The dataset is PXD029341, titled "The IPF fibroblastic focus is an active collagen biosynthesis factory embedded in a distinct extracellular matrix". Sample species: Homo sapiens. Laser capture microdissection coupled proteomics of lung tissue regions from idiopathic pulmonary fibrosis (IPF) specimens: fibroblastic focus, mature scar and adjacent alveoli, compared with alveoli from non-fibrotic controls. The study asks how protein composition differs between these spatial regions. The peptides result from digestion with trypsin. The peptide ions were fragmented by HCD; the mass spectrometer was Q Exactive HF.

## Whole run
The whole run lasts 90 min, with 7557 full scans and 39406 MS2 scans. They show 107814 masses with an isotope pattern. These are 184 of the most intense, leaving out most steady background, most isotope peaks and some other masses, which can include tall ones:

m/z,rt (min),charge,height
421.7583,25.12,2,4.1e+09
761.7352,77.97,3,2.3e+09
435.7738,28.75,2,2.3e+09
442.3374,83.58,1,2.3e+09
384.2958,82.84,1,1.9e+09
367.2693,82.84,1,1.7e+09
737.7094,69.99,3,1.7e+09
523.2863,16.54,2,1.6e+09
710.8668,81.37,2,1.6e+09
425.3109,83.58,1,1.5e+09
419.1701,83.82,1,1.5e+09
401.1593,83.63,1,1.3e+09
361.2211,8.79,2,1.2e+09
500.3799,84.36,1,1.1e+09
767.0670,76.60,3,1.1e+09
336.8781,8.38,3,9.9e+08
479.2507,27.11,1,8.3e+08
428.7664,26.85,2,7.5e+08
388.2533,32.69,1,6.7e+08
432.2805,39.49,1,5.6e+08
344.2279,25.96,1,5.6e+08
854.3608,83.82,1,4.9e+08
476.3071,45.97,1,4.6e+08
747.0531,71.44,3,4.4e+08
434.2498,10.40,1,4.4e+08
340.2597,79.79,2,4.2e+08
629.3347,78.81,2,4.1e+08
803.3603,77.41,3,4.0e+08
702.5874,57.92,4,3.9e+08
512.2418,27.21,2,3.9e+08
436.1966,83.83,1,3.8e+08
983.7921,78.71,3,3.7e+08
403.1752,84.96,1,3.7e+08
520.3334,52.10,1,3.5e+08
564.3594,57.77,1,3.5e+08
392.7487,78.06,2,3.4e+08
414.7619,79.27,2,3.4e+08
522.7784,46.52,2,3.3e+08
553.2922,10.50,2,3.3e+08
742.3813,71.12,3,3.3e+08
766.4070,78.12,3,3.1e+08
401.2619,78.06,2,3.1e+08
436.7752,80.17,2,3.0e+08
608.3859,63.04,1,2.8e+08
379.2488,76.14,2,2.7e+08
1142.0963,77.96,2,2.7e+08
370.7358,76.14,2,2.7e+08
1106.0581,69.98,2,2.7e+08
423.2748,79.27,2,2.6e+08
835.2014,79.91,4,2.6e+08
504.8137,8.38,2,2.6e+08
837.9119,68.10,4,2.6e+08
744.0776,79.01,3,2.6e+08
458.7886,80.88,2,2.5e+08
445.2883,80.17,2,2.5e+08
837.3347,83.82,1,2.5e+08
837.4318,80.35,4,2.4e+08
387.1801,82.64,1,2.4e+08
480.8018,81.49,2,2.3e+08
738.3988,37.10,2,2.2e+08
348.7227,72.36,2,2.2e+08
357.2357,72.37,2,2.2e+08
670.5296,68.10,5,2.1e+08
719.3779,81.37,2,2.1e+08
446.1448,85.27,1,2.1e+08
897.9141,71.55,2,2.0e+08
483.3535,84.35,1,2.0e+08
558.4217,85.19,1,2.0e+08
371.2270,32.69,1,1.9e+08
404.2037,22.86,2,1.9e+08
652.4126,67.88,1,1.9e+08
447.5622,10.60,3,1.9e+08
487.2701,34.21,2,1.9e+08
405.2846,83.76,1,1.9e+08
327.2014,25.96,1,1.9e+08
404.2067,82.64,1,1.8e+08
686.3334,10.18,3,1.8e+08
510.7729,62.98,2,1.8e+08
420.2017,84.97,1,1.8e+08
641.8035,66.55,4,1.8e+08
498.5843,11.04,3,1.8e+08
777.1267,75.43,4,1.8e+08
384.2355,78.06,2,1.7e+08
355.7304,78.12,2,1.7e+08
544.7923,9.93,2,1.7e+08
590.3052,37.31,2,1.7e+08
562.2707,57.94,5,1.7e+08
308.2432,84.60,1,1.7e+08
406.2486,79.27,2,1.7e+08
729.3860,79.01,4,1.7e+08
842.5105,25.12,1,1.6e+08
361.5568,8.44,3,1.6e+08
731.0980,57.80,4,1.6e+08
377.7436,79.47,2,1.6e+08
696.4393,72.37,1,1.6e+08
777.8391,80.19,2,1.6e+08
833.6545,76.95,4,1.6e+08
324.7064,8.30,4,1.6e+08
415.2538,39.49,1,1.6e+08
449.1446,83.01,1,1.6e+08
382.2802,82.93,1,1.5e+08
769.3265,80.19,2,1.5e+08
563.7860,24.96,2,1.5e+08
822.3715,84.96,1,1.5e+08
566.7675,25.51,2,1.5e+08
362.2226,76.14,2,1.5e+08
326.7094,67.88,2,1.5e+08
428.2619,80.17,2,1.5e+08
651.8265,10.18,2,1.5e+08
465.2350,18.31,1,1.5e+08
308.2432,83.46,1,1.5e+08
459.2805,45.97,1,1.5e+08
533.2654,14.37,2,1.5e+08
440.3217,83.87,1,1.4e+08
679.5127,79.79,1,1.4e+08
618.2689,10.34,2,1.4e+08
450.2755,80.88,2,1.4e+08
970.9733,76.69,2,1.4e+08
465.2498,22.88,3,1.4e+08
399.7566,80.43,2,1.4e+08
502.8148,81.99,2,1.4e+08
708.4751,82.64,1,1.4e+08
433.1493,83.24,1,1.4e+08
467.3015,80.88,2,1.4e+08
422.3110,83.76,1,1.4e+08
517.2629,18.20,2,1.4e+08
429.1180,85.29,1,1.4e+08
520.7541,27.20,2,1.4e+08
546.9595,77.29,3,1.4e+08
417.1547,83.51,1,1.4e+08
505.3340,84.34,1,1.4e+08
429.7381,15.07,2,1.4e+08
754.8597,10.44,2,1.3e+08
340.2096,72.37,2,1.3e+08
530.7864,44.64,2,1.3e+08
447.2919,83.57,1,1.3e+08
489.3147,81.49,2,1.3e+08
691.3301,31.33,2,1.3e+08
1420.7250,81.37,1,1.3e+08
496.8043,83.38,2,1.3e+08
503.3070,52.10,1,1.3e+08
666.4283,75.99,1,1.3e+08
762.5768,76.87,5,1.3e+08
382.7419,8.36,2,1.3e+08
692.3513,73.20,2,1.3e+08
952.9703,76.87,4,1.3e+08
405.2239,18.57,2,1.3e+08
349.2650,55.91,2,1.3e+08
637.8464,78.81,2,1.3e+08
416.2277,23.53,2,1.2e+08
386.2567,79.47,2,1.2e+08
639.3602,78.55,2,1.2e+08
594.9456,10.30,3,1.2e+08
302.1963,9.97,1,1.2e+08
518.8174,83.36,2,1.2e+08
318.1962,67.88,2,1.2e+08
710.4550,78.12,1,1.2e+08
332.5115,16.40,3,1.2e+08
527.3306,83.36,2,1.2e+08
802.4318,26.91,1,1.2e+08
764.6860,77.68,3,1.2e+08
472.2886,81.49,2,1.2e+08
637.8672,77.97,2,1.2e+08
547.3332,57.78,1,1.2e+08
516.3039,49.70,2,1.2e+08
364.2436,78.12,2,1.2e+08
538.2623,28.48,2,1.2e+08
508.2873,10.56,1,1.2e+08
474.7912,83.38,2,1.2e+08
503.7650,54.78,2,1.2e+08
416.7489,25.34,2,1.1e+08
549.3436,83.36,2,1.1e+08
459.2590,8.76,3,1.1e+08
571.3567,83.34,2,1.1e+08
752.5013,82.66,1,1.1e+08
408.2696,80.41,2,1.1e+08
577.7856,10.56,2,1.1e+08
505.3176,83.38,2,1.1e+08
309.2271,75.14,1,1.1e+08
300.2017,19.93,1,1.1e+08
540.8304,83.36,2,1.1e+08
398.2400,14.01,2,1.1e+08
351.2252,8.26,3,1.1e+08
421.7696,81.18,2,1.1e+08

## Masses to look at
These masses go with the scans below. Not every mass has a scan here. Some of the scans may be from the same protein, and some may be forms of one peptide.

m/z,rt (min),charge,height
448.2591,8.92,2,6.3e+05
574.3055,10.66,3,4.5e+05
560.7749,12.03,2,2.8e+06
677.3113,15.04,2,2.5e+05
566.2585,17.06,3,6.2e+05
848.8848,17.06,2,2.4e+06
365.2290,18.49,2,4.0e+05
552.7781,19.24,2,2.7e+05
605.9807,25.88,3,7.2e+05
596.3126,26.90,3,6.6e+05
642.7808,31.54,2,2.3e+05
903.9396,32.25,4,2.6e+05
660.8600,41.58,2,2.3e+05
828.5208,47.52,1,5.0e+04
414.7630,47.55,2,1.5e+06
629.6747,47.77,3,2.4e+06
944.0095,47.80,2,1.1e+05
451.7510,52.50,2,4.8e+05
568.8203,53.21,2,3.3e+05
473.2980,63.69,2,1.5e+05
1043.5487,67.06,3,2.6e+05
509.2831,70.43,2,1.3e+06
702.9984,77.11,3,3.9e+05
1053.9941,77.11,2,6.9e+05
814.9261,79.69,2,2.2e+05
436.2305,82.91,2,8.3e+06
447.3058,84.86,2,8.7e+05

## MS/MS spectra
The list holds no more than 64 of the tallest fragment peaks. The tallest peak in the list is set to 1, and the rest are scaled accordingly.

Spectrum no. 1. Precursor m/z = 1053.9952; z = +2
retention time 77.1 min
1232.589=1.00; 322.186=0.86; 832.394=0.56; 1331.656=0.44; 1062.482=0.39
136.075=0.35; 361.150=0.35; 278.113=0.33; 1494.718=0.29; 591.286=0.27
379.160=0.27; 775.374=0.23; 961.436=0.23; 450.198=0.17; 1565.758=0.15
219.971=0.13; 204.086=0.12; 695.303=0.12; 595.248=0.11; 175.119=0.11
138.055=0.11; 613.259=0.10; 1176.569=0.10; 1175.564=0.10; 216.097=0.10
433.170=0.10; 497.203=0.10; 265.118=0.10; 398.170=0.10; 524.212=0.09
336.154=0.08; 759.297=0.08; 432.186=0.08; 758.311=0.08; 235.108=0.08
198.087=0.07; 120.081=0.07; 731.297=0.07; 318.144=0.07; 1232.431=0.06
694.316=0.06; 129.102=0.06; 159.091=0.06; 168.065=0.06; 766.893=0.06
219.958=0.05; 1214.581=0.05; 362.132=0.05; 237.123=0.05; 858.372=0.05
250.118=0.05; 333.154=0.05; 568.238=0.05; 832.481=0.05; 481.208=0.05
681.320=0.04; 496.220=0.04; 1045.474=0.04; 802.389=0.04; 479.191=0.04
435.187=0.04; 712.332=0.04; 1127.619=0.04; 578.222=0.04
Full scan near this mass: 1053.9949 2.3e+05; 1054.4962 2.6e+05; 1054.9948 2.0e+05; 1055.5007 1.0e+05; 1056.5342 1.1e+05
Interpreted peaks:
175.119	y1
322.186	y2
591.286	y5
775.374	y7
832.394	y8
961.436	y9
1062.482	y10
1175.564	y11
1232.589	y12
1331.656	y13
1494.718	y14
1565.758	y15
278.113	b2
379.160	b3
613.259	b5
1214.581	y12-18
361.150	b3-18
362.132	b3-17
524.212	b4-18
595.248	b5-18
758.311	b6-18
759.297	b6-17
858.372	b7-17
250.118	a2
1045.474	precursor-17^2
198.087	internal NT-18
216.097	internal NT
235.108	internal YA
237.123	internal TY-28
265.118	internal TY
318.144	internal TYA-18
336.154	internal TYA
398.170	internal YAY
450.198	internal NTYA
120.081	immonium F
136.075	immonium Y
1176.569	y11 iso1
Candidate: YNTYAYVGLTEGPSPGDFR
Probability: 99%

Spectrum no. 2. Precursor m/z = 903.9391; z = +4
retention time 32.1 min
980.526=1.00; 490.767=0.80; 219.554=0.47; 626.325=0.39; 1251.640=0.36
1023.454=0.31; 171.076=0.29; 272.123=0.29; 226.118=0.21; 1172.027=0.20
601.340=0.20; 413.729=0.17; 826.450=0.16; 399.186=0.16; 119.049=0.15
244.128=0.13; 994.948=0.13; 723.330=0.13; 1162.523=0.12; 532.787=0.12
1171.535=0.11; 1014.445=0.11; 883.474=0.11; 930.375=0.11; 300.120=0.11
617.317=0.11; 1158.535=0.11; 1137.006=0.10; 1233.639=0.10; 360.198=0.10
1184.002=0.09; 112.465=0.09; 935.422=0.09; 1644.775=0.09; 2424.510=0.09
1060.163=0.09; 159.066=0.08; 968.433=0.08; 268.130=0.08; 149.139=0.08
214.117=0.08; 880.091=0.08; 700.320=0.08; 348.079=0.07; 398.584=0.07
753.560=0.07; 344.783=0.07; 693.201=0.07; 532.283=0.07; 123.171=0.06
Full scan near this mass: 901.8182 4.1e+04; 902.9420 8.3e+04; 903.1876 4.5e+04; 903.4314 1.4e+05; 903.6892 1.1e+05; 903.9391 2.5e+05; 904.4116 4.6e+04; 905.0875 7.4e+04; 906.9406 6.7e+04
Interpreted peaks: nothing assigned
Candidate: no confident match

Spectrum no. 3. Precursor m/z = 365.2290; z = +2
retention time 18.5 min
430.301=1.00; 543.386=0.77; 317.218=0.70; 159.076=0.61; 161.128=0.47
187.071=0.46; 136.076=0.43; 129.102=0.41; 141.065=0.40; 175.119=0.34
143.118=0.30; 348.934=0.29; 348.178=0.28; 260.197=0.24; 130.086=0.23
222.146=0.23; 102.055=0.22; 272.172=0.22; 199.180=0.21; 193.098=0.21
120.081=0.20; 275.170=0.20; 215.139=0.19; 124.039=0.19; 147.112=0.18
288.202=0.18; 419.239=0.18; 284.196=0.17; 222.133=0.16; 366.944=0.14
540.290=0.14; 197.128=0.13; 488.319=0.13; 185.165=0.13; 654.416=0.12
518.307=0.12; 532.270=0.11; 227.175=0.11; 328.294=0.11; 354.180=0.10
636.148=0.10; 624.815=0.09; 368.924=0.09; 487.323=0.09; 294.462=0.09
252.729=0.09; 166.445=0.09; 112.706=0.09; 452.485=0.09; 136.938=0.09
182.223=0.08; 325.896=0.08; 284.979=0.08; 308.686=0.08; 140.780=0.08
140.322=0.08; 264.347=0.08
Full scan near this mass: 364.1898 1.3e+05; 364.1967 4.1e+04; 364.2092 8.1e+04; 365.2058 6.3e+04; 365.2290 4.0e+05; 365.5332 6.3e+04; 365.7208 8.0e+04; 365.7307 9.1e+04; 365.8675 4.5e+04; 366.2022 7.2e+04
Interpreted peaks:
147.112	y1
317.218	y3
430.301	y4
543.386	y5
187.071	b2
129.102	y1-18
130.086	y1-17
159.076	a2
284.196	internal LLG
Candidate: ADILLGK
Probability: 85%

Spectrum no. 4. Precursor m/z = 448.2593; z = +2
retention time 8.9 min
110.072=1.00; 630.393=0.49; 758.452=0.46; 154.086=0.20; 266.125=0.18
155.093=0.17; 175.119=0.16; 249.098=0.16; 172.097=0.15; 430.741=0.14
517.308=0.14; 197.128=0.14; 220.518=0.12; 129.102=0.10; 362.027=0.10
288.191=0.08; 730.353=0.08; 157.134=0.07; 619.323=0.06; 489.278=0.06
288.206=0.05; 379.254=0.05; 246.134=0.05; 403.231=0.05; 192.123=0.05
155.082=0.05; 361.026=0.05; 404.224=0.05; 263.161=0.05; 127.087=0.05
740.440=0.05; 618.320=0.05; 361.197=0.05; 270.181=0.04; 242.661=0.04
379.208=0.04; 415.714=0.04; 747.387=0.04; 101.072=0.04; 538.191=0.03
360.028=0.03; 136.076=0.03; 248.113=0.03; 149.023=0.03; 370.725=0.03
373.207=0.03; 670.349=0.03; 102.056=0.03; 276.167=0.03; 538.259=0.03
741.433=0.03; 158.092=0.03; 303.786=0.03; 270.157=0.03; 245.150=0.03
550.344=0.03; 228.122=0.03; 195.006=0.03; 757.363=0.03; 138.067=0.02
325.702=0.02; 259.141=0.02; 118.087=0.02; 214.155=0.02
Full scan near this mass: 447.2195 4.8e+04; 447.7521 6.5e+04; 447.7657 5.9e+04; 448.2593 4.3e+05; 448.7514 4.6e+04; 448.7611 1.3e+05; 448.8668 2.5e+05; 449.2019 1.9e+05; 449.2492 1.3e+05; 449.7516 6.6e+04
Interpreted peaks:
175.119	y1
276.167	y2
404.224	y3
517.308	y4
630.393	y5
758.452	y6
266.125	b2
379.208	b3
158.092	y1-17
259.141	y2-17
740.440	y6-18
370.725	y6-18^2
248.113	b2-18
249.098	b2-17
101.072	immonium Q
110.072	immonium H
Candidate: HQILQTR
Probability: 99%

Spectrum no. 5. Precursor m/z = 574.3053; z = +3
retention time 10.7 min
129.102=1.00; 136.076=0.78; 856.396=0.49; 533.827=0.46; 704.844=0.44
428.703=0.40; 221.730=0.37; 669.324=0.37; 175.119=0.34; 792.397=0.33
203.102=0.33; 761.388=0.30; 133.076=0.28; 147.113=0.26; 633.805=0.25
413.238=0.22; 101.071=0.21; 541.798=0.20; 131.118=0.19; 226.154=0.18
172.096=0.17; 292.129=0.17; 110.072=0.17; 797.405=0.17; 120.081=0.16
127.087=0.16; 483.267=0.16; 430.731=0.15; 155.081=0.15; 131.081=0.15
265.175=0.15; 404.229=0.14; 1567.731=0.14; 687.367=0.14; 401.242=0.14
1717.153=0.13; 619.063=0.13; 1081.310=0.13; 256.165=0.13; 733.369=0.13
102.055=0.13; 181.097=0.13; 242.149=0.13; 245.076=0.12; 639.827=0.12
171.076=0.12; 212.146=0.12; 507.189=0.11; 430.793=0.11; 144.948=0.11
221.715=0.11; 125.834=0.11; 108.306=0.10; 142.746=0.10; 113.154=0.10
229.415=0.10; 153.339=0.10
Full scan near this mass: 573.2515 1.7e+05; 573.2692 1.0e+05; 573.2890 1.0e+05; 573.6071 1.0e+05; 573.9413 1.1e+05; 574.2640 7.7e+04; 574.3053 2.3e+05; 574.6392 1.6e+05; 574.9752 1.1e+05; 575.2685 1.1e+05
Interpreted peaks:
175.119	y1
761.388	y6
430.731	y7^2
633.805	y11^2
669.324	y12^2
704.844	y13^2
256.165	internal ALA
292.129	internal AGY
102.055	immonium E
136.076	immonium Y
Candidate: KALAAAGYDVEK(+14.02)NNSR
Probability: 30%
Other contenders: KALAAAGYDVE(+14.02)KNNSR - 5%
These differ only in where the modification sits.

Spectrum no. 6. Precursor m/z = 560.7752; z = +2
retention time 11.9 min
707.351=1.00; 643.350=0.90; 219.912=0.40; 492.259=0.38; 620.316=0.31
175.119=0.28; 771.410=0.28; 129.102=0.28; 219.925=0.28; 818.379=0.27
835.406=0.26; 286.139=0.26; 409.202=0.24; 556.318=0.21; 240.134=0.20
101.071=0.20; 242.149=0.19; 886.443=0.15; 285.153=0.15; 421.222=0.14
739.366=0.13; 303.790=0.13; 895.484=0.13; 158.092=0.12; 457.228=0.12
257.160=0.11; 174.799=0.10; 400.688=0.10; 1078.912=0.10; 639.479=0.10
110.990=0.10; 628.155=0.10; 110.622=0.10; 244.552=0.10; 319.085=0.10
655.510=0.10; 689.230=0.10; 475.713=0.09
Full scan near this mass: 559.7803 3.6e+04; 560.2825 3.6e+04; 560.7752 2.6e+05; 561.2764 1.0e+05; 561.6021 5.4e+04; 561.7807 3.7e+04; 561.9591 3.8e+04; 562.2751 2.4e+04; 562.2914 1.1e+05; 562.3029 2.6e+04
Interpreted peaks:
175.119	y1
421.222	y3
492.259	y4
620.316	y5
707.351	y6
835.406	y7
286.139	b3
158.092	y1-17
257.160	y2-17
556.318	y5-64
643.350	y6-64
771.410	y7-64
818.379	y7-17
409.202	y7-18^2
242.149	internal LQ
101.071	immonium Q
Candidate: GDLQSQAM(+15.99)VR
Probability: 99%

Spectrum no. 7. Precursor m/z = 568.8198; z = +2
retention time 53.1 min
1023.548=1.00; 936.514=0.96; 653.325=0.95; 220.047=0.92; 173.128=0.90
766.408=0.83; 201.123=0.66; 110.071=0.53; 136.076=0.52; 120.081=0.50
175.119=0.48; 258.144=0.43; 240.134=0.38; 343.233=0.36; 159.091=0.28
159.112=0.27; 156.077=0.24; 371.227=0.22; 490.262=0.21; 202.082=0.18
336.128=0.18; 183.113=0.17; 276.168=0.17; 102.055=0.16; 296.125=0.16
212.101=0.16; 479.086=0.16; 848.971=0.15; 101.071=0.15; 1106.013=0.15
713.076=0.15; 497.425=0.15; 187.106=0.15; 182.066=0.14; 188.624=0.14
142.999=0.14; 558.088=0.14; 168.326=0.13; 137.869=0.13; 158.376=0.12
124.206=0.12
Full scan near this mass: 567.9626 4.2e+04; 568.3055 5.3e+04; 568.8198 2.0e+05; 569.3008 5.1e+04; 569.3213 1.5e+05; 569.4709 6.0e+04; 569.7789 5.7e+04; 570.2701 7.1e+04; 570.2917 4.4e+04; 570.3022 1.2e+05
Interpreted peaks:
175.119	y1
490.262	y4
653.325	y5
766.408	y6
1023.548	y8
371.227	b3
343.233	a3
102.055	immonium E
136.076	immonium Y
Candidate: LKEIYSDLR
Probability: 95%

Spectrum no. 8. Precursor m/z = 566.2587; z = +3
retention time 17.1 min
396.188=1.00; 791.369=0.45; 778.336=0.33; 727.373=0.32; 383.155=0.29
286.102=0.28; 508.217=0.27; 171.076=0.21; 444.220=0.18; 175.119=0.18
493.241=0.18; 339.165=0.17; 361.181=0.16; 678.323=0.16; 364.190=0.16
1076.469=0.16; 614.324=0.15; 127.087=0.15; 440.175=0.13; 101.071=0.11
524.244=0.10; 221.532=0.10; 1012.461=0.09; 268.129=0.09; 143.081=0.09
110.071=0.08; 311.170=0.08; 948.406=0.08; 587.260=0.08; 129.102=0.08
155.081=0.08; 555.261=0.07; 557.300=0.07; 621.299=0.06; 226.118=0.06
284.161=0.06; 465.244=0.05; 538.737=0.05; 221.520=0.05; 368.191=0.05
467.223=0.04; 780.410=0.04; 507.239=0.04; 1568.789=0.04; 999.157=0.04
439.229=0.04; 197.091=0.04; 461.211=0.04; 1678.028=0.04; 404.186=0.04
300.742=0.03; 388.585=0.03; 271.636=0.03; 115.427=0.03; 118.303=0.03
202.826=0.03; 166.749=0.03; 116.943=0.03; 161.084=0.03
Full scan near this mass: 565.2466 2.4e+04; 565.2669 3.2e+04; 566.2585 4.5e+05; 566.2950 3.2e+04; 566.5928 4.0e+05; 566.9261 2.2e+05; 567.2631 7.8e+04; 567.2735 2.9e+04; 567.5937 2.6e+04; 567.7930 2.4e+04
Interpreted peaks:
175.119	y1
396.188	y6^2
339.165	b3
791.369	b8
311.170	a3
101.071	immonium Q
Candidate: (-17.03)-QVQNGPSPDEMDIQR
Probability: 85%

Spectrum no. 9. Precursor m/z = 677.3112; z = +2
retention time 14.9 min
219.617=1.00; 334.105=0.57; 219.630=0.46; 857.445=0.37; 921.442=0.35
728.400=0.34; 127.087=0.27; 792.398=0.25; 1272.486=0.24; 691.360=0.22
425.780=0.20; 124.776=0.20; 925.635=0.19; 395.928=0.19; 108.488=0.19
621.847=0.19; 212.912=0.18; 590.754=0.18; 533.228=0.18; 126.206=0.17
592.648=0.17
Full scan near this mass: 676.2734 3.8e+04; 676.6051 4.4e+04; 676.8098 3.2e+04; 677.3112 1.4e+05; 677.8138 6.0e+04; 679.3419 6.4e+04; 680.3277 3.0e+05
Interpreted peaks:
691.360	y5
792.398	y6
921.442	y7
334.105	b3
857.445	y7-64
Candidate: ADM(+15.99)VETQQLM(+15.99)R
Probability: 90%

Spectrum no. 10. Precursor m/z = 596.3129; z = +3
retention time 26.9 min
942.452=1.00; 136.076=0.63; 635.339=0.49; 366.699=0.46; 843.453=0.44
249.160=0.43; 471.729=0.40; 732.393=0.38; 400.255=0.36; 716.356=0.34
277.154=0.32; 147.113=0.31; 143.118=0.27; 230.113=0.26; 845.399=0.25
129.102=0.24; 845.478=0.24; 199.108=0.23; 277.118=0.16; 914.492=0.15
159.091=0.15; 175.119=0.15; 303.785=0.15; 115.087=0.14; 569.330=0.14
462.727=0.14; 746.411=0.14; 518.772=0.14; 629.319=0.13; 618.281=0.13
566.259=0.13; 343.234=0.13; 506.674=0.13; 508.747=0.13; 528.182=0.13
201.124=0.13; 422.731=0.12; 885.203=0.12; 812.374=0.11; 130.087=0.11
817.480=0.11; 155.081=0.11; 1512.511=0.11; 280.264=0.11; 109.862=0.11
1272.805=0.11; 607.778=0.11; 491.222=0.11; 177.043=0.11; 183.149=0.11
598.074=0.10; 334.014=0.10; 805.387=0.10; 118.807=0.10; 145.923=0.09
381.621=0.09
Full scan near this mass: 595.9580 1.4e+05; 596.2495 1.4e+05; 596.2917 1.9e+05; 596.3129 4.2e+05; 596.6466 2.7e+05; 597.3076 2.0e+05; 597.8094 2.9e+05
Interpreted peaks:
147.113	y1
343.234	y3
400.255	y4
629.319	y6
716.356	y7
845.399	y8
942.452	y9
471.729	y9^2
277.154	b2
635.339	b5
732.393	b6
366.699	b6^2
845.478	b7
129.102	y1-18
130.087	y1-17
462.727	y9-18^2
249.160	a2
817.480	a7
155.081	internal GP
136.076	immonium Y
Candidate: YLK(+14.02)SEPIPESNDGPVK
Probability: 75%
Other contenders: YLKSE(+14.02)PIPESNDGPVK - 15%
These differ only in where the modification sits.

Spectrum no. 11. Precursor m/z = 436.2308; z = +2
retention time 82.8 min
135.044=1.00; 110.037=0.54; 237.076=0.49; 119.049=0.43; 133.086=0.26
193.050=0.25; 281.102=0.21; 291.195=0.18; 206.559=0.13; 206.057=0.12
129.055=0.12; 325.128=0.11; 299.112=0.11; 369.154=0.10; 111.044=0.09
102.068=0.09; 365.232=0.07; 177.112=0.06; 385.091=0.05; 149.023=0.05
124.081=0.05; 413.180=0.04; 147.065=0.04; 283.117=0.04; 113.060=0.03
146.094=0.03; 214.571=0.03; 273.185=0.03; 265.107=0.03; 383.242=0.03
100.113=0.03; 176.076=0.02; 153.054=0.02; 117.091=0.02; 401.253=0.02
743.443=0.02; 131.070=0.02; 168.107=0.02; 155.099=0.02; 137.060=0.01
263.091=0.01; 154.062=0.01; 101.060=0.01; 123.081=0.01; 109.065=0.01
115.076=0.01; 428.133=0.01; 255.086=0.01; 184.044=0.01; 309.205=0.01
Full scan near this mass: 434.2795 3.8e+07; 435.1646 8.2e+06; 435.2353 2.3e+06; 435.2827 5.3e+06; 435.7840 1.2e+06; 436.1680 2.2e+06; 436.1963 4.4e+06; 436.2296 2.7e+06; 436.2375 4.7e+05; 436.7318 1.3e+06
Interpreted peaks: nothing assigned
Candidate: not identified

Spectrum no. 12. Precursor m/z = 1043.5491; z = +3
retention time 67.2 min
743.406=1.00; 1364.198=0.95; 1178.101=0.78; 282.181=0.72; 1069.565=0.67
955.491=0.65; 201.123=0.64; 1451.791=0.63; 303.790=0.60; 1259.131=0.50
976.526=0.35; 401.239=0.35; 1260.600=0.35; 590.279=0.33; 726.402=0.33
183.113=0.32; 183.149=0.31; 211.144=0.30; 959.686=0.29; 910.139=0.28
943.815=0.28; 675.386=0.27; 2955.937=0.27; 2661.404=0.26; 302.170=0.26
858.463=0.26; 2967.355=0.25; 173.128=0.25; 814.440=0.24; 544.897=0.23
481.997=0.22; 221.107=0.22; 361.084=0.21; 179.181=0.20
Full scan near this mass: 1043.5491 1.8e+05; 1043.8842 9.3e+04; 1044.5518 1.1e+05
Interpreted peaks:
955.491	y9
1451.791	y14
726.402	y14^2
976.526	y20^2
1069.565	y22^2
1259.131	y25^2
1364.198	y27^2
201.123	b2
401.239	b4
183.113	b2-18
282.181	b3-18
173.128	a2
183.149	internal PI-28
211.144	internal PI
302.170	internal TVT
590.279	internal PIYTD
Candidate: VTVTPIYTDGEGVSVSAPGKTLPSSGPQNLR via the M+1 peak
Probability: 60%

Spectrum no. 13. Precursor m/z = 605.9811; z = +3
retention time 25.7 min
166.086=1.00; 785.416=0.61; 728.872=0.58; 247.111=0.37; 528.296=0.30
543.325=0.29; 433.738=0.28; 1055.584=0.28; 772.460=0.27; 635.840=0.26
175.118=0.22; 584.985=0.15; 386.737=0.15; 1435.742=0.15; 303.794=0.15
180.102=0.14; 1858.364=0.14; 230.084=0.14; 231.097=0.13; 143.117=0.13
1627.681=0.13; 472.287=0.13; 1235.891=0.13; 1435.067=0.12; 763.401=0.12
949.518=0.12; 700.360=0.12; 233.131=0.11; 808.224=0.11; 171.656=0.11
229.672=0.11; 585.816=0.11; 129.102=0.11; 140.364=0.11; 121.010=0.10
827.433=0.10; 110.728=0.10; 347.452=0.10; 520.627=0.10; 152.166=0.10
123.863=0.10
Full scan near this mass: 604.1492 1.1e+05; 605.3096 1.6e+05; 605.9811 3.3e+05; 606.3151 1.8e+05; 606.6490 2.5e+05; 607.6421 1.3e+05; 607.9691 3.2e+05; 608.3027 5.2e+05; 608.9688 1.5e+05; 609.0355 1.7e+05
Interpreted peaks:
175.118	y1
543.325	y5
772.460	y7
386.737	y7^2
1055.584	y10
528.296	y10^2
635.840	y12^2
700.360	y13^2
728.872	y14^2
785.416	y15^2
247.111	b2
231.097	internal ET
Candidate: VM(+15.99)LGETNPADSK(+14.02)PGTIR
Probability: 90%

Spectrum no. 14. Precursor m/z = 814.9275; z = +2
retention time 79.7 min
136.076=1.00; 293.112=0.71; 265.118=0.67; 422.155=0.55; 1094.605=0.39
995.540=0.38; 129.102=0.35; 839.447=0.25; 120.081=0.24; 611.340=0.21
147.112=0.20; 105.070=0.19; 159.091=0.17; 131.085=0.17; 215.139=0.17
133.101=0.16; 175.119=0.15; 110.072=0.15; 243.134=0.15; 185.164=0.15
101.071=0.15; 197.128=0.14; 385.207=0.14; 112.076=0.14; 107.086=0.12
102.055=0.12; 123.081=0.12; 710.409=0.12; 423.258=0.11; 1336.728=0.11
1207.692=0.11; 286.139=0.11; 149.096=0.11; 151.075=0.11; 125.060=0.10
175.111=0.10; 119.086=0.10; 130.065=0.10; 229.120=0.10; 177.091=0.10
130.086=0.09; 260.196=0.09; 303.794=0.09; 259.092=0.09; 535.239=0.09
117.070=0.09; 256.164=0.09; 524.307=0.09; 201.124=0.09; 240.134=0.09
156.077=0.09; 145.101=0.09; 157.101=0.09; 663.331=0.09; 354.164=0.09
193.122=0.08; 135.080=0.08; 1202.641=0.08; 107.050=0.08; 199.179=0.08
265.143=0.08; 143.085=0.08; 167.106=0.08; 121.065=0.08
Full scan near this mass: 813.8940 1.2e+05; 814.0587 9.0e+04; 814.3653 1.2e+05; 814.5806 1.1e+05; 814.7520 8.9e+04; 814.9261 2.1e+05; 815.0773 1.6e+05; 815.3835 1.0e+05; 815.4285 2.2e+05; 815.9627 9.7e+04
Interpreted peaks:
147.112	y1
260.196	y2
423.258	y3
524.307	y4
611.340	y5
710.409	y6
839.447	y7
995.540	y8
1094.605	y9
1207.692	y10
1336.728	y11
293.112	b2
422.155	b3
535.239	b4
129.102	y1-18
130.086	y1-17
265.118	a2
201.124	internal EV-28
215.139	internal EI-28
229.120	internal EV
243.134	internal EI
256.164	internal VK(+27.99)
259.092	internal EE
286.139	internal K(+27.99)E
385.207	internal VK(+27.99)E
102.055	immonium E
136.076	immonium Y
Candidate: YEEIVK(+27.99)EVSTYIK
Probability: 90%

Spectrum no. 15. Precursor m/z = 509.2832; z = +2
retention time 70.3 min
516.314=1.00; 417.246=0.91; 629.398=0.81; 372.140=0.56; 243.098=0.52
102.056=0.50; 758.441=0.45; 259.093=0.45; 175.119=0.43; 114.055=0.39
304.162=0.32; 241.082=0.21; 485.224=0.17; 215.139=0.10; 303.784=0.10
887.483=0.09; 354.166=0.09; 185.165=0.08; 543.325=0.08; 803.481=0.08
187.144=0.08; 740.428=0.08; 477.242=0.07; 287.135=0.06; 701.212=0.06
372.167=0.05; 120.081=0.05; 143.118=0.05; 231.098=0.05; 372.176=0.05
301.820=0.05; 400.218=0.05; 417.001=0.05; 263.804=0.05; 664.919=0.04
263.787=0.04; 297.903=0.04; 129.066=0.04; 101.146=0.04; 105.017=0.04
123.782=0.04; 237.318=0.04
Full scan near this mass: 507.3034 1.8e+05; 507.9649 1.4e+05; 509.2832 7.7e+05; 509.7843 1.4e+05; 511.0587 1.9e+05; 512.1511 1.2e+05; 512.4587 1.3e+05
Interpreted peaks:
175.119	y1
516.314	y4
629.398	y5
758.441	y6
740.428	y6-18
102.056	immonium E
Candidate: TASELLLDR
Probability: 98%

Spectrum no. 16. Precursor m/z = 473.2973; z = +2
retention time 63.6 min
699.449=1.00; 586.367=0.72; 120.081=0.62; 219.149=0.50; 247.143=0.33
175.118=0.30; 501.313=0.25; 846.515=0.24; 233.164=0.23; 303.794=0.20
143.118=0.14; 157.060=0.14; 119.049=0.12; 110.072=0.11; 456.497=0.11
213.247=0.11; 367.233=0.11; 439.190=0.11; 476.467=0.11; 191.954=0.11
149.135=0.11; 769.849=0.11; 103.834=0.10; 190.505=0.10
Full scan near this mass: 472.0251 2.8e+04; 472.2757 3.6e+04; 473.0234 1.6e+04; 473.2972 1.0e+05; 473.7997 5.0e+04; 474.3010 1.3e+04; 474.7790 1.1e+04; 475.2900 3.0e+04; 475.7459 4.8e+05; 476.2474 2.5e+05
Interpreted peaks:
175.118	y1
586.367	y5
699.449	y6
846.515	y7
247.143	b2
219.149	a2
120.081	immonium F
Candidate: VFIPVSKR
Probability: 98%

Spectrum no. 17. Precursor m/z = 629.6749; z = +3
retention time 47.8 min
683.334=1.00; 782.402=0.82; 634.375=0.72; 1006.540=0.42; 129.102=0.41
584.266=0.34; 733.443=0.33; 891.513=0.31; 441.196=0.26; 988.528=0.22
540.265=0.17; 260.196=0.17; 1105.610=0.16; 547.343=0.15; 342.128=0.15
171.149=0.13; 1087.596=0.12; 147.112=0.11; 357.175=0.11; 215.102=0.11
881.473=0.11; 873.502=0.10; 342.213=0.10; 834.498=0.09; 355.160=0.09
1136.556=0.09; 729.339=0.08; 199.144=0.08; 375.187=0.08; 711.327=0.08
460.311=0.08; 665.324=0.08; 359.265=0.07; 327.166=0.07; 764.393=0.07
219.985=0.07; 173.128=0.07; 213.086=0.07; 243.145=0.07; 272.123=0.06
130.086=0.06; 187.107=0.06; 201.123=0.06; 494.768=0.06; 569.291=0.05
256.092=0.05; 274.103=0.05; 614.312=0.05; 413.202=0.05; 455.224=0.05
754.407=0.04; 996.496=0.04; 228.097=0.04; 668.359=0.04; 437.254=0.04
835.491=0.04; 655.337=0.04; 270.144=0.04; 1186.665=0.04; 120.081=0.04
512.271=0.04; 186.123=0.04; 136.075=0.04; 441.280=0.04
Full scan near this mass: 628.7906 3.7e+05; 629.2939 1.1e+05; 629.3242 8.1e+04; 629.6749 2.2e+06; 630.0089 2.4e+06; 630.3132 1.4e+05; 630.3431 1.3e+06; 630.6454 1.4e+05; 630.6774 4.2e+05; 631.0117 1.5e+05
Interpreted peaks:
147.112	y1
260.196	y2
359.265	y3
460.311	y4
547.343	y5
634.375	y6
733.443	y7
834.498	y8
891.513	y9
1006.540	y10
1105.610	y11
243.145	b3
455.224	b5
584.266	b6
683.334	b7
782.402	b8
881.473	b9
996.496	b10
129.102	y1-18
130.086	y1-17
873.502	y9-18
437.254	y9-18^2
988.528	y10-18
494.768	y10-18^2
1087.596	y11-18
1186.665	y12-18
665.324	b7-18
764.393	b8-18
1136.556	b12-18
655.337	a7
754.407	a8
171.149	internal VV-28
173.128	internal TV-28
186.123	internal GK
187.107	internal VS
199.144	internal VV
201.123	internal TV
213.086	internal PD
215.102	internal VD
256.092	internal DGT-18
272.123	internal VDG
274.103	internal DGT
342.128	internal PDE
375.187	internal TVSS
441.196	internal PDEV
540.265	internal PDEVV
Candidate: GGKPDEVVVDGTVSSTVLK
Probability: 99%

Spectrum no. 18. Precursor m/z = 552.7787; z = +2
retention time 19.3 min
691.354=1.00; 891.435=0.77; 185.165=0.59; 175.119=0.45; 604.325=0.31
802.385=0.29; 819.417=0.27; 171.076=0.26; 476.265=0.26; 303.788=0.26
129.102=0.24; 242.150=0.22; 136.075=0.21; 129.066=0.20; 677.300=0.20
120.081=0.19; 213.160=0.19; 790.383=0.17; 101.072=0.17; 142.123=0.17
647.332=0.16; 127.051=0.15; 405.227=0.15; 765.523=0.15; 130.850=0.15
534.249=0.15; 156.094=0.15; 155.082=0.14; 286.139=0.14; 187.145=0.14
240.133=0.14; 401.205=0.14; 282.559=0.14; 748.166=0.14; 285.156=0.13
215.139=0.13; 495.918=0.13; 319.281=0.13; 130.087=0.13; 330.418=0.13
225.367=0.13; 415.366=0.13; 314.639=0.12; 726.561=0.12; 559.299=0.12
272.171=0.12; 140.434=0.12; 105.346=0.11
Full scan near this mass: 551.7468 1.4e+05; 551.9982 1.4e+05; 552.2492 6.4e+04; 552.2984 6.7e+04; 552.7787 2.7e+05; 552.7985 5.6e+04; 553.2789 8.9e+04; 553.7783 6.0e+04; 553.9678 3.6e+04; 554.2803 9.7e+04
Relative to scan 6, the neutral mass is about 15.99 Da lighter. Shared peaks include scan 6's b3 and y1. Shifted by that mass: that scan's y3 to 405.227, y4 to 476.265, y5 to 604.325, y6 to 691.354, y7 to 819.417.
Interpreted peaks:
175.119	y1
405.227	y3
476.265	y4
604.325	y5
691.354	y6
819.417	y7
286.139	b3
802.385	y7-17
401.205	y7-18^2
101.072	immonium Q
Candidate: GDLQSQAMVR
Probability: 99%

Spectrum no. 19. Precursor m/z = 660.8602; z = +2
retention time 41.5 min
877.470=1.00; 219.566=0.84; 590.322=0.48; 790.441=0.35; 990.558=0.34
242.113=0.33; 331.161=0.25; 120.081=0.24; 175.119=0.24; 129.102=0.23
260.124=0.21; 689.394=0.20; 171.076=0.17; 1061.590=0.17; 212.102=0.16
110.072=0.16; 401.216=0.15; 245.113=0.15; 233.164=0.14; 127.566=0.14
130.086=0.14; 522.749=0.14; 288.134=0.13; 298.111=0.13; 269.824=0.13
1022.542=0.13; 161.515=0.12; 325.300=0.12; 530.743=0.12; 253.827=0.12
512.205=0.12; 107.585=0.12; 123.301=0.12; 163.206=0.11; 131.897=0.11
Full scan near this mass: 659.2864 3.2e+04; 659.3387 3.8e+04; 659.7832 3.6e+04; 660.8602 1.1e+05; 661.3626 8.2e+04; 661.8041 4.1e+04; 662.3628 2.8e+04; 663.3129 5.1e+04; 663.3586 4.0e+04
Interpreted peaks:
175.119	y1
590.322	y6
689.394	y7
790.441	y8
877.470	y9
990.558	y10
1061.590	y11
260.124	b3
331.161	b4
171.076	b2-18
242.113	b3-18
Candidate: TSAALSTVGSAISR
Probability: 99%

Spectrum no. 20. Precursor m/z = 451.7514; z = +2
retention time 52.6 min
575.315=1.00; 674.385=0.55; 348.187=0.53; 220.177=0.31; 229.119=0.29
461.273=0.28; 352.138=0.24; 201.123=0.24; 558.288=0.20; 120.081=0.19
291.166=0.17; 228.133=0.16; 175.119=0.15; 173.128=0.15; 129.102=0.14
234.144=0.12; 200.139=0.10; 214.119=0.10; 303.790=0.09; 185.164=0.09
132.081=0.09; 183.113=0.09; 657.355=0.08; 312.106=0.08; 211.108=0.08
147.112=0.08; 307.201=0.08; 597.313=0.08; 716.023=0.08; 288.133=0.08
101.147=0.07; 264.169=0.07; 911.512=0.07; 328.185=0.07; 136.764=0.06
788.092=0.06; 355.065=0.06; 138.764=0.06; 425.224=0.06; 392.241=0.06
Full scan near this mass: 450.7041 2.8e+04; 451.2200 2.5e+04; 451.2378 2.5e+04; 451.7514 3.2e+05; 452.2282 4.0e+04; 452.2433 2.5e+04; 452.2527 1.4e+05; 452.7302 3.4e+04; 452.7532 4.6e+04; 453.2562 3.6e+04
Interpreted peaks:
147.112	y1
461.273	y4
575.315	y5
674.385	y6
229.119	b2
328.185	b3
129.102	y1-18
558.288	y5-17
657.355	y6-17
211.108	b2-18
201.123	a2
214.119	internal VN
Candidate: IDVNKEGK
Probability: 90%

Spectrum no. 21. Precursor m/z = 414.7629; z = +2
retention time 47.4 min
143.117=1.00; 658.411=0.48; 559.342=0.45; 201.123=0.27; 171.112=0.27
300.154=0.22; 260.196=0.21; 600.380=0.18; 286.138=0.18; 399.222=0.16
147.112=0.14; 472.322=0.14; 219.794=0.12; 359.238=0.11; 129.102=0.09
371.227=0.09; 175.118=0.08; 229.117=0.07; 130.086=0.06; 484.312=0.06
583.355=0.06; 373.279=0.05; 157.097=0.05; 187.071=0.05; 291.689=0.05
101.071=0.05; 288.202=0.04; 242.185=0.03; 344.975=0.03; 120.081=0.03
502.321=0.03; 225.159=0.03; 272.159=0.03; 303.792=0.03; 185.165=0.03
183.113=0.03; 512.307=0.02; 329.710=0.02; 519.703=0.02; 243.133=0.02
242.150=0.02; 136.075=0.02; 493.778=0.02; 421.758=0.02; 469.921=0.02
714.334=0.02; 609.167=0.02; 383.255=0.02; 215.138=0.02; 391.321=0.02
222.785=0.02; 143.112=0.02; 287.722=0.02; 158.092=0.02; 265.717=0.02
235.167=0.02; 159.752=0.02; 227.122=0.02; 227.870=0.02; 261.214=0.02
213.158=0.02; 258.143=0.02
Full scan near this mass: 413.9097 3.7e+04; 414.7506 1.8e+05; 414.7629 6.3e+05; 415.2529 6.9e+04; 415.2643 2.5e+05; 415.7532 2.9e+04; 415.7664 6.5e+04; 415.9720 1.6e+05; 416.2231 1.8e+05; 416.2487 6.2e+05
Interpreted peaks:
147.112	y1
260.196	y2
373.279	y3
502.321	y4
559.342	y5
658.411	y6
329.710	y6^2
171.112	b2
129.102	y1-18
130.086	y1-17
484.312	y4-18
143.117	a2
242.185	a3
157.097	internal VG
185.165	internal LV-28
187.071	internal GE
213.158	internal LV
215.138	internal EI-28
243.133	internal EI
286.138	internal VGE
300.154	internal GEI
399.222	internal LVGE
Candidate: GLVGEIIK
Probability: 99%

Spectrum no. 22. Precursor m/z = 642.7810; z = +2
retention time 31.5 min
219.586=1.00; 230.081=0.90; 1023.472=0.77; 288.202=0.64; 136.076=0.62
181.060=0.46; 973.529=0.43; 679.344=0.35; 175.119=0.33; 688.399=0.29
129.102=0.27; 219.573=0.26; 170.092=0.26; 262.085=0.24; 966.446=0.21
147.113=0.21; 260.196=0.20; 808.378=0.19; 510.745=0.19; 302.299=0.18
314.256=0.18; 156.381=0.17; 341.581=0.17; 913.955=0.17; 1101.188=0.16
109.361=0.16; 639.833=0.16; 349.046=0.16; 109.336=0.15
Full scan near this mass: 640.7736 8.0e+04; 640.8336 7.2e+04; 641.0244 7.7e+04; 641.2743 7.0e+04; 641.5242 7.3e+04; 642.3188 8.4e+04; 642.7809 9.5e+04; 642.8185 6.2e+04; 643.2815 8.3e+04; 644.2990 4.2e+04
Interpreted peaks:
175.119	y1
288.202	y2
679.344	y5
808.378	y6
966.446	y8
1023.472	y9
262.085	b2
Candidate: NM(+15.99)GSAEFEDIR
Probability: 99%

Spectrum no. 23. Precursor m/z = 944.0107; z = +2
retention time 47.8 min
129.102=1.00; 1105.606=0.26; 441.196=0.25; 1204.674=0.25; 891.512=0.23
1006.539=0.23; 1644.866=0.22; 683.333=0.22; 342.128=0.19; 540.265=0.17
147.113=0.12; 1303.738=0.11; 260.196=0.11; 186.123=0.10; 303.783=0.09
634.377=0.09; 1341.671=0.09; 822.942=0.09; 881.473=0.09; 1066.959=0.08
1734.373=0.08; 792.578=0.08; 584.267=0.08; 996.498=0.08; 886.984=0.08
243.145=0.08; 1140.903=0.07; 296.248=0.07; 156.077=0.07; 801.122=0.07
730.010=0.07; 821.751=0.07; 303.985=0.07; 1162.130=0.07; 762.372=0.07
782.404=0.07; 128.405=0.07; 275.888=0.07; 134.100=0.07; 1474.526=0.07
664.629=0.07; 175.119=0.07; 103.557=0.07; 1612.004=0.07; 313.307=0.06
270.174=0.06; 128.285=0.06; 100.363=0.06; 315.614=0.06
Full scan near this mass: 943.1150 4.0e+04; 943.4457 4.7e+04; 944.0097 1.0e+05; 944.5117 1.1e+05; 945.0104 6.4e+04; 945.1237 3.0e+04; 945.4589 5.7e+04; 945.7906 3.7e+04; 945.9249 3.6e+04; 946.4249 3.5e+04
The same neutral mass as scan 17, at another charge and at about the same time. The peaks in common include scan 17's b9, b10, y1, y2, y6, y9, y10 and y11.
Interpreted peaks:
147.113	y1
260.196	y2
634.377	y6
891.512	y9
1006.539	y10
1105.606	y11
1204.674	y12
1303.738	y13
1644.866	y16
822.942	y16^2
886.984	y17^2
243.145	b3
584.267	b6
683.333	b7
782.404	b8
881.473	b9
996.498	b10
129.102	y1-18
342.128	internal PDE
441.196	internal PDEV
540.265	internal PDEVV
Candidate: GGKPDEVVVDGTVSSTVLK
Probability: 99%

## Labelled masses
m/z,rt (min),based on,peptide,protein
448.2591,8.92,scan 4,HQILQTR,SFTPA1 (or a close relative)
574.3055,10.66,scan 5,KALAAAGYDVEK(+14.02)NNSR (only a guess),"H1-4 (or a close relative), if the peptide is right"
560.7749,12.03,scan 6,GDLQSQAM(+15.99)VR,COL14A1
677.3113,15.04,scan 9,ADM(+15.99)VETQQLM(+15.99)R,EHD2
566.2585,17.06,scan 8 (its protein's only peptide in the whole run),(-17.03)-QVQNGPSPDEMDIQR,EVL (rests on one peptide)
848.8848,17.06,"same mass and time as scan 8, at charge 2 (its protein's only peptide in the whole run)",(-17.03)-QVQNGPSPDEMDIQR,EVL (rests on one peptide)
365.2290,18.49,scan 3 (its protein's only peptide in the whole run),ADILLGK,MALRD1 (rests on one peptide)
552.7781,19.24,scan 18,GDLQSQAMVR,COL14A1
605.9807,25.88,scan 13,VM(+15.99)LGETNPADSK(+14.02)PGTIR,NME1 (or a close relative)
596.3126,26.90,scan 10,YLK(+14.02)SEPIPESNDGPVK (site uncertain),PDIA3
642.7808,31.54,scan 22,NM(+15.99)GSAEFEDIR,COL6A6
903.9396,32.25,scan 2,unlabelled,-
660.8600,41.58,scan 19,TSAALSTVGSAISR,TPD52L2
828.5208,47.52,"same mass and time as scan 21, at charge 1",GLVGEIIK,NME1 (or a close relative)
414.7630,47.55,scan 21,GLVGEIIK,NME1 (or a close relative)
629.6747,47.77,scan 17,GGKPDEVVVDGTVSSTVLK,COL14A1
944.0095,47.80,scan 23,GGKPDEVVVDGTVSSTVLK,COL14A1
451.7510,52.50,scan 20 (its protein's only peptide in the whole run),IDVNKEGK,PTPRB (rests on one peptide)
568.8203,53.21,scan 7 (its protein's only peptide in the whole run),LKEIYSDLR,UGGT2 (rests on one peptide)
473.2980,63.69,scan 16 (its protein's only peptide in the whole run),VFIPVSKR,PKD1L3 (rests on one peptide)
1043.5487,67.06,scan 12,VTVTPIYTDGEGVSVSAPGKTLPSSGPQNLR via the M+1 peak (uncertain),"COL14A1, if the peptide is right"
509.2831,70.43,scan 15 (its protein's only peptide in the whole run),TASELLLDR,PIEZO1 (rests on one peptide)
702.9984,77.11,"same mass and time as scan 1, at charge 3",YNTYAYVGLTEGPSPGDFR,SFTPA1 (or a close relative)
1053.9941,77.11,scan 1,YNTYAYVGLTEGPSPGDFR,SFTPA1 (or a close relative)
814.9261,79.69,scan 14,YEEIVK(+27.99)EVSTYIK,EEF1A1 (or a close relative)
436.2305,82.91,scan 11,unlabelled,-
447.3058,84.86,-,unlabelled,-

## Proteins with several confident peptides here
- Scans 1 and 4: 2 peptides of Pulmonary surfactant-associated protein A1 (SFTPA1, Q8IWL2). These scans cover residues 116-122 and 181-199 of its 248 residues. Each could also come from a close relative.
- Scans 6, 17, 18 and 23: 2 peptides of Collagen alpha-1(XIV) chain (COL14A1, Q05707). These scans cover residues 392-410 and 1608-1617 of its 1796 residues. Scan 12 may belong here too.
- Scans 13 and 21: 2 peptides of Nucleoside diphosphate kinase A (NME1, P15531). These scans cover residues 19-26 and 89-105 of its 152 residues. Each could also come from a close relative.